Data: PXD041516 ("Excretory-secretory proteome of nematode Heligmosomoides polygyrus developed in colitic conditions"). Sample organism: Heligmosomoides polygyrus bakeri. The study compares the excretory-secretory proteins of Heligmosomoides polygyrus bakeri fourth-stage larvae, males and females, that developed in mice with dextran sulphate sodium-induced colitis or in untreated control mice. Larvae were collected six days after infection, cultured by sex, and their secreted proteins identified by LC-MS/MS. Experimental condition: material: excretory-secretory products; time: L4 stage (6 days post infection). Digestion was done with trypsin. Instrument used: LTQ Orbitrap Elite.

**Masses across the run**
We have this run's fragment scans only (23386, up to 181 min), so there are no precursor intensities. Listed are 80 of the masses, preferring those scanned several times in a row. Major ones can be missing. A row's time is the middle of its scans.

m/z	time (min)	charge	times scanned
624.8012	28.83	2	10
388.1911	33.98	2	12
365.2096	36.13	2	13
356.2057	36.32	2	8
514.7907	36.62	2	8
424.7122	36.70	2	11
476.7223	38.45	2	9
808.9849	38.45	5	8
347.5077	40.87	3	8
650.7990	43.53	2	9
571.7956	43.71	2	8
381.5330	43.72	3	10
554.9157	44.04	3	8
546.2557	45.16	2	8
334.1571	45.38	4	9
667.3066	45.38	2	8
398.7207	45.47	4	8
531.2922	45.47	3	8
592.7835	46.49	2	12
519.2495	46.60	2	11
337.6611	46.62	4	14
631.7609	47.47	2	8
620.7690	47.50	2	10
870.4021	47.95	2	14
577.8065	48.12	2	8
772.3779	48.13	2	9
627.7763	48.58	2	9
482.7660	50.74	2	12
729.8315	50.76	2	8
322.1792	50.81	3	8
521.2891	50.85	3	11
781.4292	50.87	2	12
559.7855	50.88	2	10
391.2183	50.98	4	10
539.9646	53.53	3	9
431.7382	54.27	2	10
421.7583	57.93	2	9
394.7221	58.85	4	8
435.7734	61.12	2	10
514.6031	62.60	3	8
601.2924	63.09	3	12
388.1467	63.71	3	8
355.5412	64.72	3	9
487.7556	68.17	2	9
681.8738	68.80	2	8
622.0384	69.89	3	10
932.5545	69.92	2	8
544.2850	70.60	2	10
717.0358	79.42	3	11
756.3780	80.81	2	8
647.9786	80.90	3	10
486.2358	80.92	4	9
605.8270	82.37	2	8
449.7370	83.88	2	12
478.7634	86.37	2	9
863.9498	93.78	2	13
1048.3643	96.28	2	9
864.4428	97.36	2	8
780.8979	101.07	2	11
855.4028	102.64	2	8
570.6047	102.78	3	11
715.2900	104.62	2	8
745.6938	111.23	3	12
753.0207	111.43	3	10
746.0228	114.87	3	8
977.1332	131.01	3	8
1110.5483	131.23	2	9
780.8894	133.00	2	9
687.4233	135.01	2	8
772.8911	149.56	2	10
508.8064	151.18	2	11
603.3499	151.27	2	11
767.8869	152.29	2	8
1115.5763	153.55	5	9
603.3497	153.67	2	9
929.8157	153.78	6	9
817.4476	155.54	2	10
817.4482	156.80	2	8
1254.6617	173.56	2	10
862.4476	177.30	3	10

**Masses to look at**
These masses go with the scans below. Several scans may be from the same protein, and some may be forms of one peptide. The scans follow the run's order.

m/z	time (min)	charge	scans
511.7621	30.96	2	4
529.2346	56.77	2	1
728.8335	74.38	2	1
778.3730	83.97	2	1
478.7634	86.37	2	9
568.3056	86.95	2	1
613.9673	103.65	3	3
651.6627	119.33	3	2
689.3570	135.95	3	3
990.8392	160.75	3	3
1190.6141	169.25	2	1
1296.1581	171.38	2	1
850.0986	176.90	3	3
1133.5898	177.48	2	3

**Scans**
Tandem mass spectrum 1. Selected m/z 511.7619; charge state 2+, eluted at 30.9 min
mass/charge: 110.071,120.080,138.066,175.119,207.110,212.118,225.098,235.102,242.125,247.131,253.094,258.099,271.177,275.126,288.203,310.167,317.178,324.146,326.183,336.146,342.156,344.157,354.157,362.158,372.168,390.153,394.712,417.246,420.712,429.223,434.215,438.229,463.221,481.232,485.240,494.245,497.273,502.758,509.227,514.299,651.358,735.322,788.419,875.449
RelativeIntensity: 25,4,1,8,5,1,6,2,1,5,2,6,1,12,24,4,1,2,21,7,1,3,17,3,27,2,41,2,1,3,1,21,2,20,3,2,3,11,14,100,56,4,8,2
First choice: FSHHPELR - high, 99%
From: GLOBIN domain-containing protein (HPBE_LOCUS3712, A0A183FC19)
Peak labels: 110.071: immonium H; 120.080: immonium F; 175.119: y1; 225.098: internal SH; 247.131: internal HH-CO; 271.177: y2-NH3; 275.126: internal HH; 288.203: y2; 317.178: y5-H2O++; 326.183: y5++; 354.157: b3-H2O; 362.158: internal SHH; 372.168: b3; 394.712: y6++; 417.246: y3; 429.223: y7-H2O++; 438.229: y7++; 481.232: a4; 497.273: y4-NH3; 502.758: parent-H2O++; 509.227: b4; 514.299: y4; 651.358: y5; 735.322: b6; 788.419: y6; 875.449: y7

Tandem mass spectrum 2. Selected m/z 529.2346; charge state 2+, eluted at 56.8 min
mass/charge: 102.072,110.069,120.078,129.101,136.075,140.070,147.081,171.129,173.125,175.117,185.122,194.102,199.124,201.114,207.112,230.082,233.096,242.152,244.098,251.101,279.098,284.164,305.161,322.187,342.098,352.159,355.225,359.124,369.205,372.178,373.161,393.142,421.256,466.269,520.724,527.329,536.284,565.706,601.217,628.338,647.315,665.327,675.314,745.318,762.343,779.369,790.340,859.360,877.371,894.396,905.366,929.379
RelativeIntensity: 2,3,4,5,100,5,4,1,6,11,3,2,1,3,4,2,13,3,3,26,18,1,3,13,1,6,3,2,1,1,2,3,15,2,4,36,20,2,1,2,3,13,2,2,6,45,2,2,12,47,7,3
First choice: YDNEDVFR - high, 99%
From: GLOBIN domain-containing protein (HPBE_LOCUS3712, A0A183FC19)
Peak labels: 120.078: immonium F; 136.075: immonium Y; 175.117: y1; 251.101: a2; 279.098: b2; 305.161: y2-NH3; 322.187: y2; 393.142: b3; 421.256: y3; 520.724: parent-NH3++; 536.284: y4; 647.315: y5-H2O; 665.327: y5; 762.343: y6-NH3; 779.369: y6; 877.371: y7-NH3; 894.396: y7

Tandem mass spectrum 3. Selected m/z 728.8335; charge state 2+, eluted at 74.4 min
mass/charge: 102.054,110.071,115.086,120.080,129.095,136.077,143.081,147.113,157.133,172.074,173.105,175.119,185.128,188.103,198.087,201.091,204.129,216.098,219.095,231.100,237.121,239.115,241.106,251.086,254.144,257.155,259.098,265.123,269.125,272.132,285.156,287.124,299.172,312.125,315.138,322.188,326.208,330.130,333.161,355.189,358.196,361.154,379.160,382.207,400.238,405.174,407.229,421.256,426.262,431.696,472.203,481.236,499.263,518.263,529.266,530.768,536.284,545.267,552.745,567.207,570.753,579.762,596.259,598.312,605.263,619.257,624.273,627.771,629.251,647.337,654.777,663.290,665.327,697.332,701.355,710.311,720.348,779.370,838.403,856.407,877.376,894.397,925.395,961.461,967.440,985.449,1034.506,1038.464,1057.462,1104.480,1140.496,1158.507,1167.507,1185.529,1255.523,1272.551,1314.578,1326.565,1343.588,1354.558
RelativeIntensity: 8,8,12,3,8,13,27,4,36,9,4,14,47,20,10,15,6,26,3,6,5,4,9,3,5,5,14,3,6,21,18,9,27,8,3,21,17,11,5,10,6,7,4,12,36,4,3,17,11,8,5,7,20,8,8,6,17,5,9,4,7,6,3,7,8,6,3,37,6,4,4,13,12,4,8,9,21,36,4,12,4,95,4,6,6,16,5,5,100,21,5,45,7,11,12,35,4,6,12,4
Compared with scan 2, the neutral mass is about 399.20 Da heavier. The peaks in common include scan 2's y1, y2, y3, y4, y5, y6 and y7.
First choice: LANTYDNEDVFR - fairly high, 90%
From: GLOBIN domain-containing protein (HPBE_LOCUS3712, A0A183FC19)
Peak labels: 102.054: immonium E; 120.080: immonium F; 136.077: immonium Y; 157.133: a2; 175.119: y1; 185.128: b2; 188.103: internal NT-CO; 198.087: internal NT-H2O; 216.098: internal NT; 299.172: b3; 322.188: y2; 361.154: internal NTY-H2O; 379.160: internal NTY; 382.207: b4-H2O; 421.256: y3; 536.284: y4; 545.267: b5-H2O; 570.753: y9-H2O++; 579.762: y9++; 627.771: y10-H2O++; 663.290: y11-H2O++; 665.327: y5; 779.370: y6; 877.376: y7-NH3; 894.397: y7; 1057.462: y8; 1140.496: y9-H2O; 1158.507: y9; 1255.523: y10-NH3; 1272.551: y10; 1326.565: y11-NH3; 1343.588: y11

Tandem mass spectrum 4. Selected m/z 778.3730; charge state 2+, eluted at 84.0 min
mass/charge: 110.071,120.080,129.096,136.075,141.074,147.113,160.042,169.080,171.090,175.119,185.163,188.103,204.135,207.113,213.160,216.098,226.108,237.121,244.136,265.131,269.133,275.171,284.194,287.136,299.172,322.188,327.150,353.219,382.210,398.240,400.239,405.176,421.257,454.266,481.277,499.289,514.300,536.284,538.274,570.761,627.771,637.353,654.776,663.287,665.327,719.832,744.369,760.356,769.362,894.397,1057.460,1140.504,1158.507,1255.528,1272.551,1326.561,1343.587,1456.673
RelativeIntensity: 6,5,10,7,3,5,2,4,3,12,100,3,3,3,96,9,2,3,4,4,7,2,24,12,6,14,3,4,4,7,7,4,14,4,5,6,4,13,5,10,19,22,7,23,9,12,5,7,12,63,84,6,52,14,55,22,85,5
Compared with scan 3, the neutral mass is about 99.08 Da heavier. Shared peaks include that scan's y3, y4, y5, y7, y8, y9, y10 and y11. Shifted by that mass: that scan's b3 to 398.240 (b4 here).
First choice: VLANTYDNEDVFR - high, 99%
From: GLOBIN domain-containing protein (HPBE_LOCUS3712, A0A183FC19)
Peak labels: 120.080: immonium F; 136.075: immonium Y; 175.119: y1; 185.163: a2; 188.103: internal NT-CO; 213.160: b2; 216.098: internal NT; 284.194: b3; 287.136: internal ANT; 299.172: internal LAN; 322.188: y2; 398.240: b4; 421.257: y3; 481.277: b5-H2O; 499.289: b5; 536.284: y4; 627.771: y10-H2O++; 663.287: y11-H2O++; 665.327: y5; 719.832: y12-H2O++; 760.356: b7-NH3; 769.362: parent-H2O++; 894.397: y7; 1057.460: y8; 1140.504: y9-H2O; 1158.507: y9; 1255.528: y10-NH3; 1272.551: y10; 1326.561: y11-NH3; 1343.587: y11; 1456.673: y12

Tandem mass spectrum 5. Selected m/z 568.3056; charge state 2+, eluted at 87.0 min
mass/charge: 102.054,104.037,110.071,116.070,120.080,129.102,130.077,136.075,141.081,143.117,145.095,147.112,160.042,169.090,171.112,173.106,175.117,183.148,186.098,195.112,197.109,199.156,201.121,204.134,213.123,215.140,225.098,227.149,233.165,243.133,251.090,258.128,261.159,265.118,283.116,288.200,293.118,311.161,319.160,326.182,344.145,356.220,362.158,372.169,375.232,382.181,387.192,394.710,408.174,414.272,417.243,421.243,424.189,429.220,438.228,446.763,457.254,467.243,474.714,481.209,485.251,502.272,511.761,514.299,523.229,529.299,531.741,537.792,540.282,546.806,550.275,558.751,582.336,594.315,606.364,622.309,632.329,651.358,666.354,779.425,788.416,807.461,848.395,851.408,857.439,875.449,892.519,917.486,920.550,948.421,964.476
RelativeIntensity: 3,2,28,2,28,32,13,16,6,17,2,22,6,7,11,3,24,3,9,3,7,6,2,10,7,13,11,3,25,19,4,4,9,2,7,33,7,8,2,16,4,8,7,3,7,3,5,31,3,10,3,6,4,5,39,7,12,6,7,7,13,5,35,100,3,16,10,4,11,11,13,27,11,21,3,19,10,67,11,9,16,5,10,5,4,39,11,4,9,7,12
Relative to scan 1, the neutral mass is about 113.09 Da heavier. The peaks in common include that scan's y3, y4, y5, y5++, y6, y6++, y7 and y7++. Moved by the same mass: that scan's b3 to 485.251 (b4 here), b4 to 622.309 (b5 here), b6 to 848.395 (b7 here).
First choice: LFSHHPELR - high, 99%
From: GLOBIN domain-containing protein (HPBE_LOCUS3712, A0A183FC19)
Peak labels: 102.054: immonium E; 110.071: immonium H; 120.080: immonium F; 175.117: y1; 215.140: internal EL-CO; 225.098: internal SH; 233.165: a2; 243.133: internal EL; 261.159: b2; 288.200: y2; 326.182: y5++; 344.145: internal SHH-H2O; 362.158: internal SHH; 372.169: internal FSH; 394.710: y6++; 417.243: y3; 429.220: y7-H2O++; 438.228: y7++; 457.254: a4; 467.243: b4-H2O; 485.251: b4; 511.761: y8++; 514.299: y4; 594.315: a5; 622.309: b5; 651.358: y5; 788.416: y6; 848.395: b7; 857.439: y7-H2O; 875.449: y7

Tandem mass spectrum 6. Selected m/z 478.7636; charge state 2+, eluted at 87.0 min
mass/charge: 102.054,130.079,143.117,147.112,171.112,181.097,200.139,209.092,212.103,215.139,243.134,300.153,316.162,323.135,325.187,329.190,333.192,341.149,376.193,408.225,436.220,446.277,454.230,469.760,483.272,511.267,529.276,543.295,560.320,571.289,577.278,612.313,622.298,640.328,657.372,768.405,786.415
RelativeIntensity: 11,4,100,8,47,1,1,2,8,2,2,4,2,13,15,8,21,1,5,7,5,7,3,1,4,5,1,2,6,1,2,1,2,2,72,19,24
First choice: GLEPNLWK - high, 99%
From: GLOBIN domain-containing protein (HPBE_LOCUS3712, A0A183FC19)
Peak labels: 102.054: immonium E; 143.117: a2; 147.112: y1; 171.112: b2; 212.103: internal PN; 215.139: internal LE-CO; 243.134: internal LE; 300.153: b3; 316.162: y2-NH3; 325.187: internal PNL; 329.190: y5++; 333.192: y2; 446.277: y3; 454.230: internal LEPN; 469.760: parent-H2O++; 511.267: internal PNLW; 543.295: y4-NH3; 560.320: y4; 657.372: y5; 768.405: y6-H2O; 786.415: y6

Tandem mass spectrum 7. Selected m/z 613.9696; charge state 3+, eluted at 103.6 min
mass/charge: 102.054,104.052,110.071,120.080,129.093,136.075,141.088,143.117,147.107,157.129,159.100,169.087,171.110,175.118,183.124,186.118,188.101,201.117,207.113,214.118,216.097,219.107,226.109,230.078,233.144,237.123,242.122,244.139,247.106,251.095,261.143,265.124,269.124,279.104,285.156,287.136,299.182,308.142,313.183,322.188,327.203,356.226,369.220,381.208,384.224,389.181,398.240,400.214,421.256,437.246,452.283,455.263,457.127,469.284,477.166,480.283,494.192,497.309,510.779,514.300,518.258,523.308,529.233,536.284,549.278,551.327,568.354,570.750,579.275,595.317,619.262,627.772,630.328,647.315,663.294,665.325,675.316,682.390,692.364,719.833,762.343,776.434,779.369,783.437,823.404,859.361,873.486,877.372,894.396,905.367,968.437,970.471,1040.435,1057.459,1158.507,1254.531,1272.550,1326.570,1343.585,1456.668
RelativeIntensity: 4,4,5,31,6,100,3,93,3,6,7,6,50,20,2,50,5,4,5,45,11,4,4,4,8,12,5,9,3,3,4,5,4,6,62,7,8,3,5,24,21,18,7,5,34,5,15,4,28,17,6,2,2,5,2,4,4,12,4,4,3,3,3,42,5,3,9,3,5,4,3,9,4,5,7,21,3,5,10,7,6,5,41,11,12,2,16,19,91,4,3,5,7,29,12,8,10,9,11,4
Relative to scan 4, the neutral mass is about 284.16 Da heavier. Shared peaks include that scan's y4, y5, y7, y8, y9, y10, y11 and y12. Shifted by that mass: that scan's b2 to 497.309 (b5 here), b4 to 682.390 (b7 here), b5 to 783.437 (b8 here).
First choice: AVNVLANTYDNEDVFR - high, 99%
From: GLOBIN domain-containing protein (HPBE_LOCUS3712, A0A183FC19)
Peak labels: 102.054: immonium E; 120.080: immonium F; 136.075: immonium Y; 143.117: a2; 175.118: y1; 214.118: internal VN; 216.097: internal NT; 230.078: internal DN; 269.124: internal ANT-H2O; 285.156: b3; 287.136: internal ANT; 322.188: y2; 327.203: internal NVL; 384.224: b4; 398.240: internal NVLA; 421.256: y3; 480.283: b5-NH3; 494.192: internal NTYD; 497.309: b5; 529.233: y8++; 536.284: y4; 570.750: y9-H2O++; 627.772: y10-H2O++; 647.315: y5-H2O; 663.294: y11-H2O++; 665.325: y5; 682.390: b7; 719.833: y12-H2O++; 762.343: y6-NH3; 779.369: y6; 783.437: b8; 877.372: y7-NH3; 894.396: y7; 1040.435: y8-NH3; 1057.459: y8; 1158.507: y9; 1254.531: y10-H2O; 1272.550: y10; 1326.570: y11-NH3; 1343.585: y11; 1456.668: y12

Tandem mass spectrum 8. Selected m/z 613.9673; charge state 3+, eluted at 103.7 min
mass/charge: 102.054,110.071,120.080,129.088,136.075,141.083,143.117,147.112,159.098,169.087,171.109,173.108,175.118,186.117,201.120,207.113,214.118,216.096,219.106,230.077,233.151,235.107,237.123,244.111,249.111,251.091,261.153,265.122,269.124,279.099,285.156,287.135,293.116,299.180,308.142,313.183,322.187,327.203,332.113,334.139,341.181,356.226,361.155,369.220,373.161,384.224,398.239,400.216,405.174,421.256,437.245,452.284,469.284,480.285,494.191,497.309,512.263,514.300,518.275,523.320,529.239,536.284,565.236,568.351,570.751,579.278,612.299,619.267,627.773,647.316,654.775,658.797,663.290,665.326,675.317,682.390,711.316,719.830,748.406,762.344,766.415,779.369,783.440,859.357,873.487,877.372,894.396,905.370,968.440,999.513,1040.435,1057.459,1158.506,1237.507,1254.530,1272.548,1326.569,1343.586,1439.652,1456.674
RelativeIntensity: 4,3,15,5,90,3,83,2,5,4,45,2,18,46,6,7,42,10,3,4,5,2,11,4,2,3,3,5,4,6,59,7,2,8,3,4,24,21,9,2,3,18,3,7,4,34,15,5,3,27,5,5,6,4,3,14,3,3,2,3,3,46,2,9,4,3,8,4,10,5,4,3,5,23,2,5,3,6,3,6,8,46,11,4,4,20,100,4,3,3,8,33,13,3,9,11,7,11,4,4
The same precursor as scan 7 and at about the same time. Shared peaks include that scan's y5, y6, y7, y8, y9, y10, y11 and y12.
First choice: AVNVLANTYDNEDVFR - high, 99%
From: GLOBIN domain-containing protein (HPBE_LOCUS3712, A0A183FC19)
Peak labels: 102.054: immonium E; 120.080: immonium F; 136.075: immonium Y; 143.117: a2; 175.118: y1; 214.118: internal VN; 216.096: internal NT; 230.077: internal DN; 269.124: internal ANT-H2O; 279.099: internal YD; 285.156: b3; 287.135: internal ANT; 322.187: y2; 327.203: internal NVL; 356.226: a4; 384.224: b4; 398.239: internal NVLA; 400.216: internal LANT; 421.256: y3; 480.285: b5-NH3; 494.191: internal NTYD; 497.309: b5; 518.275: y4-H2O; 536.284: y4; 568.351: b6; 570.751: y9-H2O++; 627.773: y10-H2O++; 647.316: y5-H2O; 663.290: y11-H2O++; 665.326: y5; 682.390: b7; 719.830: y12-H2O++; 762.344: y6-NH3; 766.415: b8-NH3; 779.369: y6; 783.440: b8; 877.372: y7-NH3; 894.396: y7; 1040.435: y8-NH3; 1057.459: y8; 1158.506: y9; 1254.530: y10-H2O; 1272.548: y10; 1326.569: y11-NH3; 1343.586: y11; 1439.652: y12-NH3; 1456.674: y12

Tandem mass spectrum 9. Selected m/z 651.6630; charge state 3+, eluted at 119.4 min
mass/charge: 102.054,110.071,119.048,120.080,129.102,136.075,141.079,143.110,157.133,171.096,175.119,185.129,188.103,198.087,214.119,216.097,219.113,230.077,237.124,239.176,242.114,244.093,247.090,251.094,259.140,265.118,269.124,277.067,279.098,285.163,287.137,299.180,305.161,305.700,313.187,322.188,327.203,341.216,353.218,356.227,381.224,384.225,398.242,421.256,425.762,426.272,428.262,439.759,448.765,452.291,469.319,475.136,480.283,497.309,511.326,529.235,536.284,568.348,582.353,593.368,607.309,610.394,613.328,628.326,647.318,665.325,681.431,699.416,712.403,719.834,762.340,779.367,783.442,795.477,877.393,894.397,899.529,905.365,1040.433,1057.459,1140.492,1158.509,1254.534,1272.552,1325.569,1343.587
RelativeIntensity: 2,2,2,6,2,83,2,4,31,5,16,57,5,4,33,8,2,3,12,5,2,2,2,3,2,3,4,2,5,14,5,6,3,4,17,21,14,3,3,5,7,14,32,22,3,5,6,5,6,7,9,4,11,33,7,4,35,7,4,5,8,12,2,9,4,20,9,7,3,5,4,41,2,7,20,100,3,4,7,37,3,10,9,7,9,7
Compared with scan 7, the neutral mass is about 113.08 Da heavier. Shared peaks include scan 7's y5, y6, y7, y8, y8++, y9, y10 and y11. Moved by the same mass: scan 7's b3 to 398.242 (b4 here), b4 to 497.309 (b5 here), b5 to 610.394 (b6 here), b7 to 795.477 (b8 here).
First choice: LAVNVLANTYDNEDVFR - high, 99%
From: GLOBIN domain-containing protein (HPBE_LOCUS3712, A0A183FC19)
Peak labels: 102.054: immonium E; 120.080: immonium F; 136.075: immonium Y; 157.133: a2; 175.119: y1; 185.129: b2; 188.103: internal NT-CO; 198.087: internal NT-H2O; 214.119: internal VN; 216.097: internal NT; 230.077: internal DN; 237.124: internal TY-CO; 244.093: internal NE; 265.118: internal TY; 269.124: internal ANT-H2O; 279.098: internal YD; 287.137: internal ANT; 305.161: y2-NH3; 313.187: internal VNV; 322.188: y2; 327.203: internal NVL; 384.225: internal AVNV; 398.242: b4; 421.256: y3; 426.272: internal VNVL; 480.283: b5-NH3; 497.309: b5; 529.235: y8++; 536.284: y4; 593.368: b6-NH3; 610.394: b6; 647.318: y5-H2O; 665.325: y5; 681.431: b7; 719.834: y12-H2O++; 762.340: y6-NH3; 779.367: y6; 795.477: b8; 894.397: y7; 1040.433: y8-NH3; 1057.459: y8; 1140.492: y9-H2O; 1158.509: y9; 1254.534: y10-H2O; 1272.552: y10; 1325.569: y11-H2O; 1343.587: y11

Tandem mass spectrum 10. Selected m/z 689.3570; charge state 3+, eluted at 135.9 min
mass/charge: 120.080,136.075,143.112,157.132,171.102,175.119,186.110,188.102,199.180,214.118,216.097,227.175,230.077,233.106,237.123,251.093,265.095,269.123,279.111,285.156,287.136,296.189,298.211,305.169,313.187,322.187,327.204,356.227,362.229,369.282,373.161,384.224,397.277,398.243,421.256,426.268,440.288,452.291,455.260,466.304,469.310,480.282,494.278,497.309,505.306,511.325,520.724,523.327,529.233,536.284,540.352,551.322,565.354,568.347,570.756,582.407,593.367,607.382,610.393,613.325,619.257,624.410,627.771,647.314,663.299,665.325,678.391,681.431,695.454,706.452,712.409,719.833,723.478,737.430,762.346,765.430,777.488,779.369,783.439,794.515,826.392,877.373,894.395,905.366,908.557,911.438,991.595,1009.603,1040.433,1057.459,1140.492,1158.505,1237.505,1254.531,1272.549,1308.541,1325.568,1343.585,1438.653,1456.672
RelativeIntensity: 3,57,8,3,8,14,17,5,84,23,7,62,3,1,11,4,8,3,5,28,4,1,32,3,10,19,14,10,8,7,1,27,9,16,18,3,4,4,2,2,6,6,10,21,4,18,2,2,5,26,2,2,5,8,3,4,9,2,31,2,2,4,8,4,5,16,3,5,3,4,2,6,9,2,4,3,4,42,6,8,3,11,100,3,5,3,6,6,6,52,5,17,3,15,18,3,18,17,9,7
Compared with scan 9, this peptide measures about 113.08 Da heavier. The peaks in common include scan 9's y5, y6, y7, y8, y8++, y9, y10 and y11. Shifted by that mass: scan 9's b2 to 298.211 (b3 here), b4 to 511.325 (b5 here), b5 to 610.393 (b6 here), b6 to 723.478 (b7 here), b7 to 794.515 (b8 here).
First choice: LLAVNVLANTYDNEDVFR - high, 99%
From: GLOBIN domain-containing protein (HPBE_LOCUS3712, A0A183FC19)
Peak labels: 120.080: immonium F; 136.075: immonium Y; 175.119: y1; 188.102: internal NT-CO; 199.180: a2; 214.118: internal VN; 216.097: internal NT; 227.175: b2; 230.077: internal DN; 269.123: internal ANT-H2O; 285.156: internal AVN; 287.136: internal ANT; 298.211: b3; 313.187: internal VNV; 322.187: y2; 327.204: internal NVL; 384.224: internal AVNV; 397.277: b4; 398.243: internal LAVN; 421.256: y3; 426.268: internal VNVL; 511.325: b5; 520.724: y8-NH3++; 529.233: y8++; 536.284: y4; 570.756: y9-H2O++; 593.367: b6-NH3; 610.393: b6; 627.771: y10-H2O++; 647.314: y5-H2O; 665.325: y5; 706.452: b7-NH3; 719.833: y12-H2O++; 723.478: b7; 762.346: y6-NH3; 777.488: b8-NH3; 779.369: y6; 794.515: b8; 826.392: y14-H2O++; 877.373: y7-NH3; 894.395: y7; 908.557: b9; 911.438: y16-H2O++; 991.595: b10-H2O; 1009.603: b10; 1040.433: y8-NH3; 1057.459: y8; 1140.492: y9-H2O; 1158.505: y9; 1254.531: y10-H2O; 1272.549: y10; 1325.568: y11-H2O; 1343.585: y11; 1438.653: y12-H2O; 1456.672: y12

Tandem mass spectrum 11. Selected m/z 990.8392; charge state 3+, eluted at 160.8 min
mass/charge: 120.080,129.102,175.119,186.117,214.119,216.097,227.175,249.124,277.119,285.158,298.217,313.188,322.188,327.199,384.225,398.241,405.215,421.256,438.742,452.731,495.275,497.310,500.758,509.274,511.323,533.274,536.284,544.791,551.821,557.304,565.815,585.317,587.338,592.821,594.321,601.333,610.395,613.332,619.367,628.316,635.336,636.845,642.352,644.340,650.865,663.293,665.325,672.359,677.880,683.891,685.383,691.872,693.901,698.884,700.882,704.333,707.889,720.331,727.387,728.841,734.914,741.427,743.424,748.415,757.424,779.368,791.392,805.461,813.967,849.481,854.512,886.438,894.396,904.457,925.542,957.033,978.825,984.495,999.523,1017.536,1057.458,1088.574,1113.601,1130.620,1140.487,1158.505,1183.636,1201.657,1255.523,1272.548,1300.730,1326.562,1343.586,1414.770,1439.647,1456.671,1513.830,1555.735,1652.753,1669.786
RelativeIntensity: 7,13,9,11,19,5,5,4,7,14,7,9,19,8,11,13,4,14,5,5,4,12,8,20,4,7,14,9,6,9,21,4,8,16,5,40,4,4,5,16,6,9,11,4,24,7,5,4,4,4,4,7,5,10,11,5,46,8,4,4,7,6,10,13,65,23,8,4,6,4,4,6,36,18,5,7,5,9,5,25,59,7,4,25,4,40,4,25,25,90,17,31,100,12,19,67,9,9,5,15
First choice: FEKQGNSILLAVNVLANTYDNEDVFR as its M+1 isotope - high, 99%
From: GLOBIN domain-containing protein (HPBE_LOCUS3712, A0A183FC19)
Peak labels: 120.080: immonium F; 175.119: y1; 214.119: internal VN; 216.097: internal NT; 227.175: internal IL; 249.124: a2; 277.119: b2; 285.158: internal AVN; 313.188: internal VNV; 322.188: y2; 384.225: internal AVNV; 398.241: internal LAVN; 405.215: b3; 421.256: y3; 452.731: b8++; 500.758: b9-NH3++; 509.274: b9++; 533.274: b4; 536.284: y4; 557.304: b10-NH3++; 565.815: b10++; 592.821: b11-NH3++; 601.333: b11++; 642.352: b12-NH3++; 650.865: b12++; 663.293: y11-H2O++; 665.325: y5; 698.884: b13-H2O++; 704.333: b6; 707.889: b13++; 720.331: y12-NH3++; 728.841: y12++; 748.415: b14-H2O++; 757.424: b14++; 779.368: y6; 813.967: b15++; 849.481: b16++; 886.438: b8-H2O; 894.396: y7; 904.457: b8; 957.033: b18++; 984.495: parent-H2O+++; 999.523: b9-H2O; 1017.536: b9; 1057.458: y8; 1113.601: b10-NH3; 1130.620: b10; 1140.487: y9-H2O; 1158.505: y9; 1183.636: b11-H2O; 1201.657: b11; 1255.523: y10-NH3; 1272.548: y10; 1300.730: b12; 1326.562: y11-NH3; 1343.586: y11; 1414.770: b13; 1439.647: y12-NH3; 1456.671: y12; 1513.830: b14; 1555.735: y13; 1652.753: y14-NH3; 1669.786: y14

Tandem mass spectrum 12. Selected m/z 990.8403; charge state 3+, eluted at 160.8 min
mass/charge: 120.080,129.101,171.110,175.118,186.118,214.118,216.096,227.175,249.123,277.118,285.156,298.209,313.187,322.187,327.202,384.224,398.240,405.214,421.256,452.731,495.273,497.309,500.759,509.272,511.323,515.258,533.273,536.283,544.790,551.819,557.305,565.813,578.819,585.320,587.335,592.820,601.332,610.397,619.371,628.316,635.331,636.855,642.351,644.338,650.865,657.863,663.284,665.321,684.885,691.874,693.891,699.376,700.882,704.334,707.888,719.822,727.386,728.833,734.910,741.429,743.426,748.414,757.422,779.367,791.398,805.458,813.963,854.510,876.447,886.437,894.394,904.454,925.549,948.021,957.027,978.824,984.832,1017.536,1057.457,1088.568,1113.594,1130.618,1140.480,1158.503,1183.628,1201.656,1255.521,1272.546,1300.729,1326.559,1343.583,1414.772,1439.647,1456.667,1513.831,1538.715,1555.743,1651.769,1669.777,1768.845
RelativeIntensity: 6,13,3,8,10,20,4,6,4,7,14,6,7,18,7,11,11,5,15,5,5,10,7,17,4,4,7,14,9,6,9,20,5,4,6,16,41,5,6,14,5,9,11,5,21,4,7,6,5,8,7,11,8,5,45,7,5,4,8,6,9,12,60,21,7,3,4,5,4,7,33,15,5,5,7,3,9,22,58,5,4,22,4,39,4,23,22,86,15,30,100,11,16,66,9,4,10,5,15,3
First choice: FEKQGNSILLAVNVLANTYDNEDVFR as its M+1 isotope - high, 99%
From: GLOBIN domain-containing protein (HPBE_LOCUS3712, A0A183FC19)
Peak labels: 120.080: immonium F; 175.118: y1; 214.118: internal VN; 216.096: internal NT; 227.175: internal IL; 249.123: a2; 277.118: b2; 285.156: internal AVN; 313.187: internal VNV; 322.187: y2; 327.202: internal NVL; 384.224: internal AVNV; 398.240: internal LAVN; 405.214: b3; 421.256: y3; 452.731: b8++; 500.759: b9-NH3++; 509.272: b9++; 515.258: b4-H2O; 533.273: b4; 536.283: y4; 557.305: b10-NH3++; 565.813: b10++; 592.820: b11-NH3++; 601.332: b11++; 642.351: b12-NH3++; 650.865: b12++; 663.284: y11-H2O++; 665.321: y5; 699.376: b13-NH3++; 704.334: b6; 707.888: b13++; 728.833: y12++; 748.414: b14-H2O++; 757.422: b14++; 779.367: y6; 805.458: b15-NH3++; 813.963: b15++; 886.437: b8-H2O; 894.394: y7; 904.454: b8; 948.021: b18-H2O++; 957.027: b18++; 984.832: parent-NH3+++; 1017.536: b9; 1057.457: y8; 1113.594: b10-NH3; 1130.618: b10; 1158.503: y9; 1201.656: b11; 1255.521: y10-NH3; 1272.546: y10; 1300.729: b12; 1326.559: y11-NH3; 1343.583: y11; 1414.772: b13; 1439.647: y12-NH3; 1456.667: y12; 1513.831: b14; 1538.715: y13-NH3; 1555.743: y13; 1651.769: y14-H2O; 1669.777: y14; 1768.845: y15

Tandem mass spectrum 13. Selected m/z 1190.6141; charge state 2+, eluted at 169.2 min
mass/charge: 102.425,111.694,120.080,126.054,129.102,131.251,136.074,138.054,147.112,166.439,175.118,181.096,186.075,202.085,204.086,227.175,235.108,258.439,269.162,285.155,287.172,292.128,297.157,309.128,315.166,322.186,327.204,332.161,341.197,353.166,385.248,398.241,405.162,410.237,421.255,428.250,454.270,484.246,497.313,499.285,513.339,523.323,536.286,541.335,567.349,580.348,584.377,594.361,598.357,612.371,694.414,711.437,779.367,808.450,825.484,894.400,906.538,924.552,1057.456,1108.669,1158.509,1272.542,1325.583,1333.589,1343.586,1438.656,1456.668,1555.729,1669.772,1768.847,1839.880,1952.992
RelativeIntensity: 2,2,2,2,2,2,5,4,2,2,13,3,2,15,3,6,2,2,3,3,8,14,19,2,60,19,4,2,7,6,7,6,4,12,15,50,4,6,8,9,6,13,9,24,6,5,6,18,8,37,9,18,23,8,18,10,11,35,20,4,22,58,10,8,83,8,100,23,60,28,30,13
Relative to scan 10, the neutral mass is about 314.16 Da heavier. Shared peaks include that scan's y4, y6, y7, y8, y9, y10, y11 and y12. Moved by the same mass: scan 10's b2 to 541.335 (b5 here), b3 to 612.371 (b6 here), b4 to 711.437 (b7 here), b5 to 825.484 (b8 here), b6 to 924.552 (b9 here).
First choice: NSILLAVNVLANTYDNEDVFR - high, 99%
From: GLOBIN domain-containing protein (HPBE_LOCUS3712, A0A183FC19)
Peak labels: 120.080: immonium F; 136.074: immonium Y; 175.118: y1; 202.085: b2; 227.175: internal IL; 285.155: internal AVN; 287.172: a3; 297.157: b3-H2O; 315.166: b3; 322.186: y2; 327.204: internal NVL; 398.241: internal LAVN; 410.237: b4-H2O; 421.255: y3; 428.250: b4; 513.339: a5; 523.323: b5-H2O; 536.286: y4; 541.335: b5; 584.377: a6; 594.361: b6-H2O; 612.371: b6; 694.414: b7-NH3; 711.437: b7; 779.367: y6; 808.450: b8-NH3; 825.484: b8; 894.400: y7; 906.538: b9-H2O; 924.552: b9; 1057.456: y8; 1108.669: b11; 1158.509: y9; 1272.542: y10; 1325.583: y11-H2O; 1343.586: y11; 1438.656: y12-H2O; 1456.668: y12; 1555.729: y13; 1669.772: y14; 1768.847: y15; 1839.880: y16; 1952.992: y17

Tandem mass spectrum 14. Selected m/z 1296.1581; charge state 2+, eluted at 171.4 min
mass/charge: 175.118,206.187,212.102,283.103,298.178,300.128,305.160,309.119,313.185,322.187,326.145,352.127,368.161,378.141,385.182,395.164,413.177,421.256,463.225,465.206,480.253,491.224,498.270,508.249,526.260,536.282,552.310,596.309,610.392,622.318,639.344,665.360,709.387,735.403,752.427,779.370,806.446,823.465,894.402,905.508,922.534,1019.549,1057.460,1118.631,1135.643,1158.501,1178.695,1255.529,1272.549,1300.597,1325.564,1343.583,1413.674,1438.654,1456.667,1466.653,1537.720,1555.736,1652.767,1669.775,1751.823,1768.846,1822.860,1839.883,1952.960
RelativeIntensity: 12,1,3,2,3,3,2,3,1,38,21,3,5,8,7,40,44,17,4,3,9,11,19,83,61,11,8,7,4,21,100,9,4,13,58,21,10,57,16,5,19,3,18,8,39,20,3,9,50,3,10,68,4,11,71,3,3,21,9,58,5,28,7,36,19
Relative to scan 13, the neutral mass is about 211.09 Da heavier. The peaks in common include scan 13's y10, y11, y12, y13, y14, y15, y16 and y17. Moved by the same mass: that scan's b2 to 413.177 (b4 here), b3 to 526.260 (b5 here), b4 to 639.344 (b6 here), b5 to 752.427 (b7 here), b6 to 823.465 (b8 here).
First choice: (+26)-QGNSILLAVNVLANTYDNEDVFR - fairly high, 90%
From: GLOBIN domain-containing protein (HPBE_LOCUS3712, A0A183FC19)
Peak labels: 175.118: y1; 212.102: b2; 305.160: y2-NH3; 309.119: b3-NH3; 313.185: internal VNV; 322.187: y2; 326.145: b3; 385.182: a4; 395.164: b4-H2O; 413.177: b4; 421.256: y3; 508.249: b5-H2O; 526.260: b5; 536.282: y4; 622.318: b6-NH3; 639.344: b6; 735.403: b7-NH3; 752.427: b7; 779.370: y6; 806.446: b8-NH3; 823.465: b8; 905.508: b9-NH3; 922.534: b9; 1019.549: b10-NH3; 1057.460: y8; 1135.643: b11; 1158.501: y9; 1255.529: y10-NH3; 1272.549: y10; 1325.564: y11-H2O; 1343.583: y11; 1438.654: y12-H2O; 1456.667: y12; 1537.720: y13-H2O; 1555.736: y13; 1669.775: y14; 1751.823: y15-NH3; 1768.846: y15; 1822.860: y16-NH3; 1839.883: y16; 1952.960: y17

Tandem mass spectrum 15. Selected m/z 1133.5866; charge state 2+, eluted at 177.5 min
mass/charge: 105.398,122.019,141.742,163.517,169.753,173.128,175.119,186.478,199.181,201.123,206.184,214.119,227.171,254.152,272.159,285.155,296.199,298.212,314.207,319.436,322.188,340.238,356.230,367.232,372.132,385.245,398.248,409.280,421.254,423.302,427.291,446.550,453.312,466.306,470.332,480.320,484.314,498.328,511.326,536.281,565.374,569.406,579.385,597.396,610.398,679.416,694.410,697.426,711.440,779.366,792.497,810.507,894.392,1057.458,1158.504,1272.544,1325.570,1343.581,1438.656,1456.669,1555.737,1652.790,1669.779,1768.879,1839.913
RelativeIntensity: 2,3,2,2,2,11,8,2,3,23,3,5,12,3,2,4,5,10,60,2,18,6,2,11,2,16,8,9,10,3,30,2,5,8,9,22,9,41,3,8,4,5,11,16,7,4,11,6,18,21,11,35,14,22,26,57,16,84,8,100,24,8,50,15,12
Against scan 13, this peptide measures about 114.05 Da lighter. Recurring here: scan 13's y7, y8, y9, y10, y11, y12, y13 and y14. Moved by the same mass: that scan's b5 to 427.291 (b4 here), b6 to 498.328 (b5 here), b7 to 597.396 (b6 here), b8 to 711.440 (b7 here), b9 to 810.507 (b8 here).
First choice: SILLAVNVLANTYDNEDVFR - high, 99%
From: GLOBIN domain-containing protein (HPBE_LOCUS3712, A0A183FC19)
Peak labels: 173.128: a2; 175.119: y1; 201.123: b2; 214.119: internal VN; 285.155: internal AVN; 296.199: b3-H2O; 298.212: internal LLA; 314.207: b3; 322.188: y2; 409.280: b4-H2O; 421.254: y3; 427.291: b4; 470.332: a5; 480.320: b5-H2O; 498.328: b5; 536.281: y4; 579.385: b6-H2O; 597.396: b6; 694.410: b7-NH3; 711.440: b7; 779.366: y6; 792.497: b8-H2O; 810.507: b8; 894.392: y7; 1057.458: y8; 1158.504: y9; 1272.544: y10; 1325.570: y11-H2O; 1343.581: y11; 1438.656: y12-H2O; 1456.669: y12; 1555.737: y13; 1669.779: y14

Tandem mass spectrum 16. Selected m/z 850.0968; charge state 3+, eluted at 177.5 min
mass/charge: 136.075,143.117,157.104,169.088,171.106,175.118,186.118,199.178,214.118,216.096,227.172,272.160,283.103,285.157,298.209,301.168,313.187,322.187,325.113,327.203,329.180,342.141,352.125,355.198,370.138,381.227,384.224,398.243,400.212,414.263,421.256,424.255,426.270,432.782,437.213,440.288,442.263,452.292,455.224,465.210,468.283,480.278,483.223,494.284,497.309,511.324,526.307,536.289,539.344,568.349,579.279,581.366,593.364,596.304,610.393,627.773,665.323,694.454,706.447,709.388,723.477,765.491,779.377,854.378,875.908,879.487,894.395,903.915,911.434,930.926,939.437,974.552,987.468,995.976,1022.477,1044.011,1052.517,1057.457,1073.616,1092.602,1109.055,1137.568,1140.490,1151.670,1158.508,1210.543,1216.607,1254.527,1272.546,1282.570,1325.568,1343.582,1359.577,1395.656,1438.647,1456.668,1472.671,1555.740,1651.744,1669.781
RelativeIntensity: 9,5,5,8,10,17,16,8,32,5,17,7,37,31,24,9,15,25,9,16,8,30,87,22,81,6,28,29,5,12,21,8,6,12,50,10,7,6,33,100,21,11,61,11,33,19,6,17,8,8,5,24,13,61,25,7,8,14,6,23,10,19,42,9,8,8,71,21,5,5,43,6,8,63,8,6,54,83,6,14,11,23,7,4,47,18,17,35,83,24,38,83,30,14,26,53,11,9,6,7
Against scan 14, this peptide measures about 43.03 Da lighter. The peaks in common include scan 14's y6, y8, y9, y10, y11, y12, y13 and y14. Moved by the same mass: scan 14's b4 to 370.138, b5 to 483.223, b6 to 596.304, b7 to 709.388, b9 to 879.487.
First choice: (pyro)-QGNSILLAVNVLANTYDNEDVFR - high, 99%
From: GLOBIN domain-containing protein (HPBE_LOCUS3712, A0A183FC19)
Peak labels: 136.075: immonium Y; 175.118: y1; 214.118: internal VN; 216.096: internal NT; 283.103: b3; 285.157: internal AVN; 313.187: internal VNV; 322.187: y2; 327.203: internal NVL; 342.141: a4; 352.125: b4-H2O; 370.138: b4; 384.224: internal AVNV; 398.243: internal LAVN; 421.256: y3; 426.270: internal VNVL; 455.224: a5; 465.210: b5-H2O; 483.223: b5; 536.289: y4; 579.279: b6-NH3; 596.304: b6; 627.773: y10-H2O++; 665.323: y5; 709.388: b7; 779.377: y6; 879.487: b9; 894.395: y7; 911.434: y16-H2O++; 1057.457: y8; 1092.602: b11; 1140.490: y9-H2O; 1158.508: y9; 1254.527: y10-H2O; 1272.546: y10; 1325.568: y11-H2O; 1343.582: y11; 1438.647: y12-H2O; 1456.668: y12; 1555.740: y13; 1669.781: y14

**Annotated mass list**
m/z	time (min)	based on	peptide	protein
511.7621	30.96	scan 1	FSHHPELR	GLOBIN domain-containing protein (A0A183FC19)
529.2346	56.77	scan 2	YDNEDVFR	GLOBIN domain-containing protein (A0A183FC19)
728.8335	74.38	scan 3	LANTYDNEDVFR	GLOBIN domain-containing protein (A0A183FC19)
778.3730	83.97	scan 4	VLANTYDNEDVFR	GLOBIN domain-containing protein (A0A183FC19)
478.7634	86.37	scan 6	GLEPNLWK	GLOBIN domain-containing protein (A0A183FC19)
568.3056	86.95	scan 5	LFSHHPELR	GLOBIN domain-containing protein (A0A183FC19)
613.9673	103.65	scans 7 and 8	AVNVLANTYDNEDVFR	GLOBIN domain-containing protein (A0A183FC19)
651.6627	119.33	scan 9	LAVNVLANTYDNEDVFR	GLOBIN domain-containing protein (A0A183FC19)
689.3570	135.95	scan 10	LLAVNVLANTYDNEDVFR	GLOBIN domain-containing protein (A0A183FC19)
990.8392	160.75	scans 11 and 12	FEKQGNSILLAVNVLANTYDNEDVFR as its M+1 isotope	GLOBIN domain-containing protein (A0A183FC19)
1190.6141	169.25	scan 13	NSILLAVNVLANTYDNEDVFR	GLOBIN domain-containing protein (A0A183FC19)
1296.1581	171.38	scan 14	(+26)-QGNSILLAVNVLANTYDNEDVFR	GLOBIN domain-containing protein (A0A183FC19)
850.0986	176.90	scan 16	(pyro)-QGNSILLAVNVLANTYDNEDVFR	GLOBIN domain-containing protein (A0A183FC19)
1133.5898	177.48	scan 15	SILLAVNVLANTYDNEDVFR	GLOBIN domain-containing protein (A0A183FC19)

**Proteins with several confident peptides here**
- Scans 1, 2, 3, 4, 5, 6, 7, 8, 9, 10, 11, 12, 13, 14, 15 and 16: 13 peptides of GLOBIN domain-containing protein (HPBE_LOCUS3712, A0A183FC19). These scans cover residues 36-44, 64-89 and 103-110 of its 158 residues.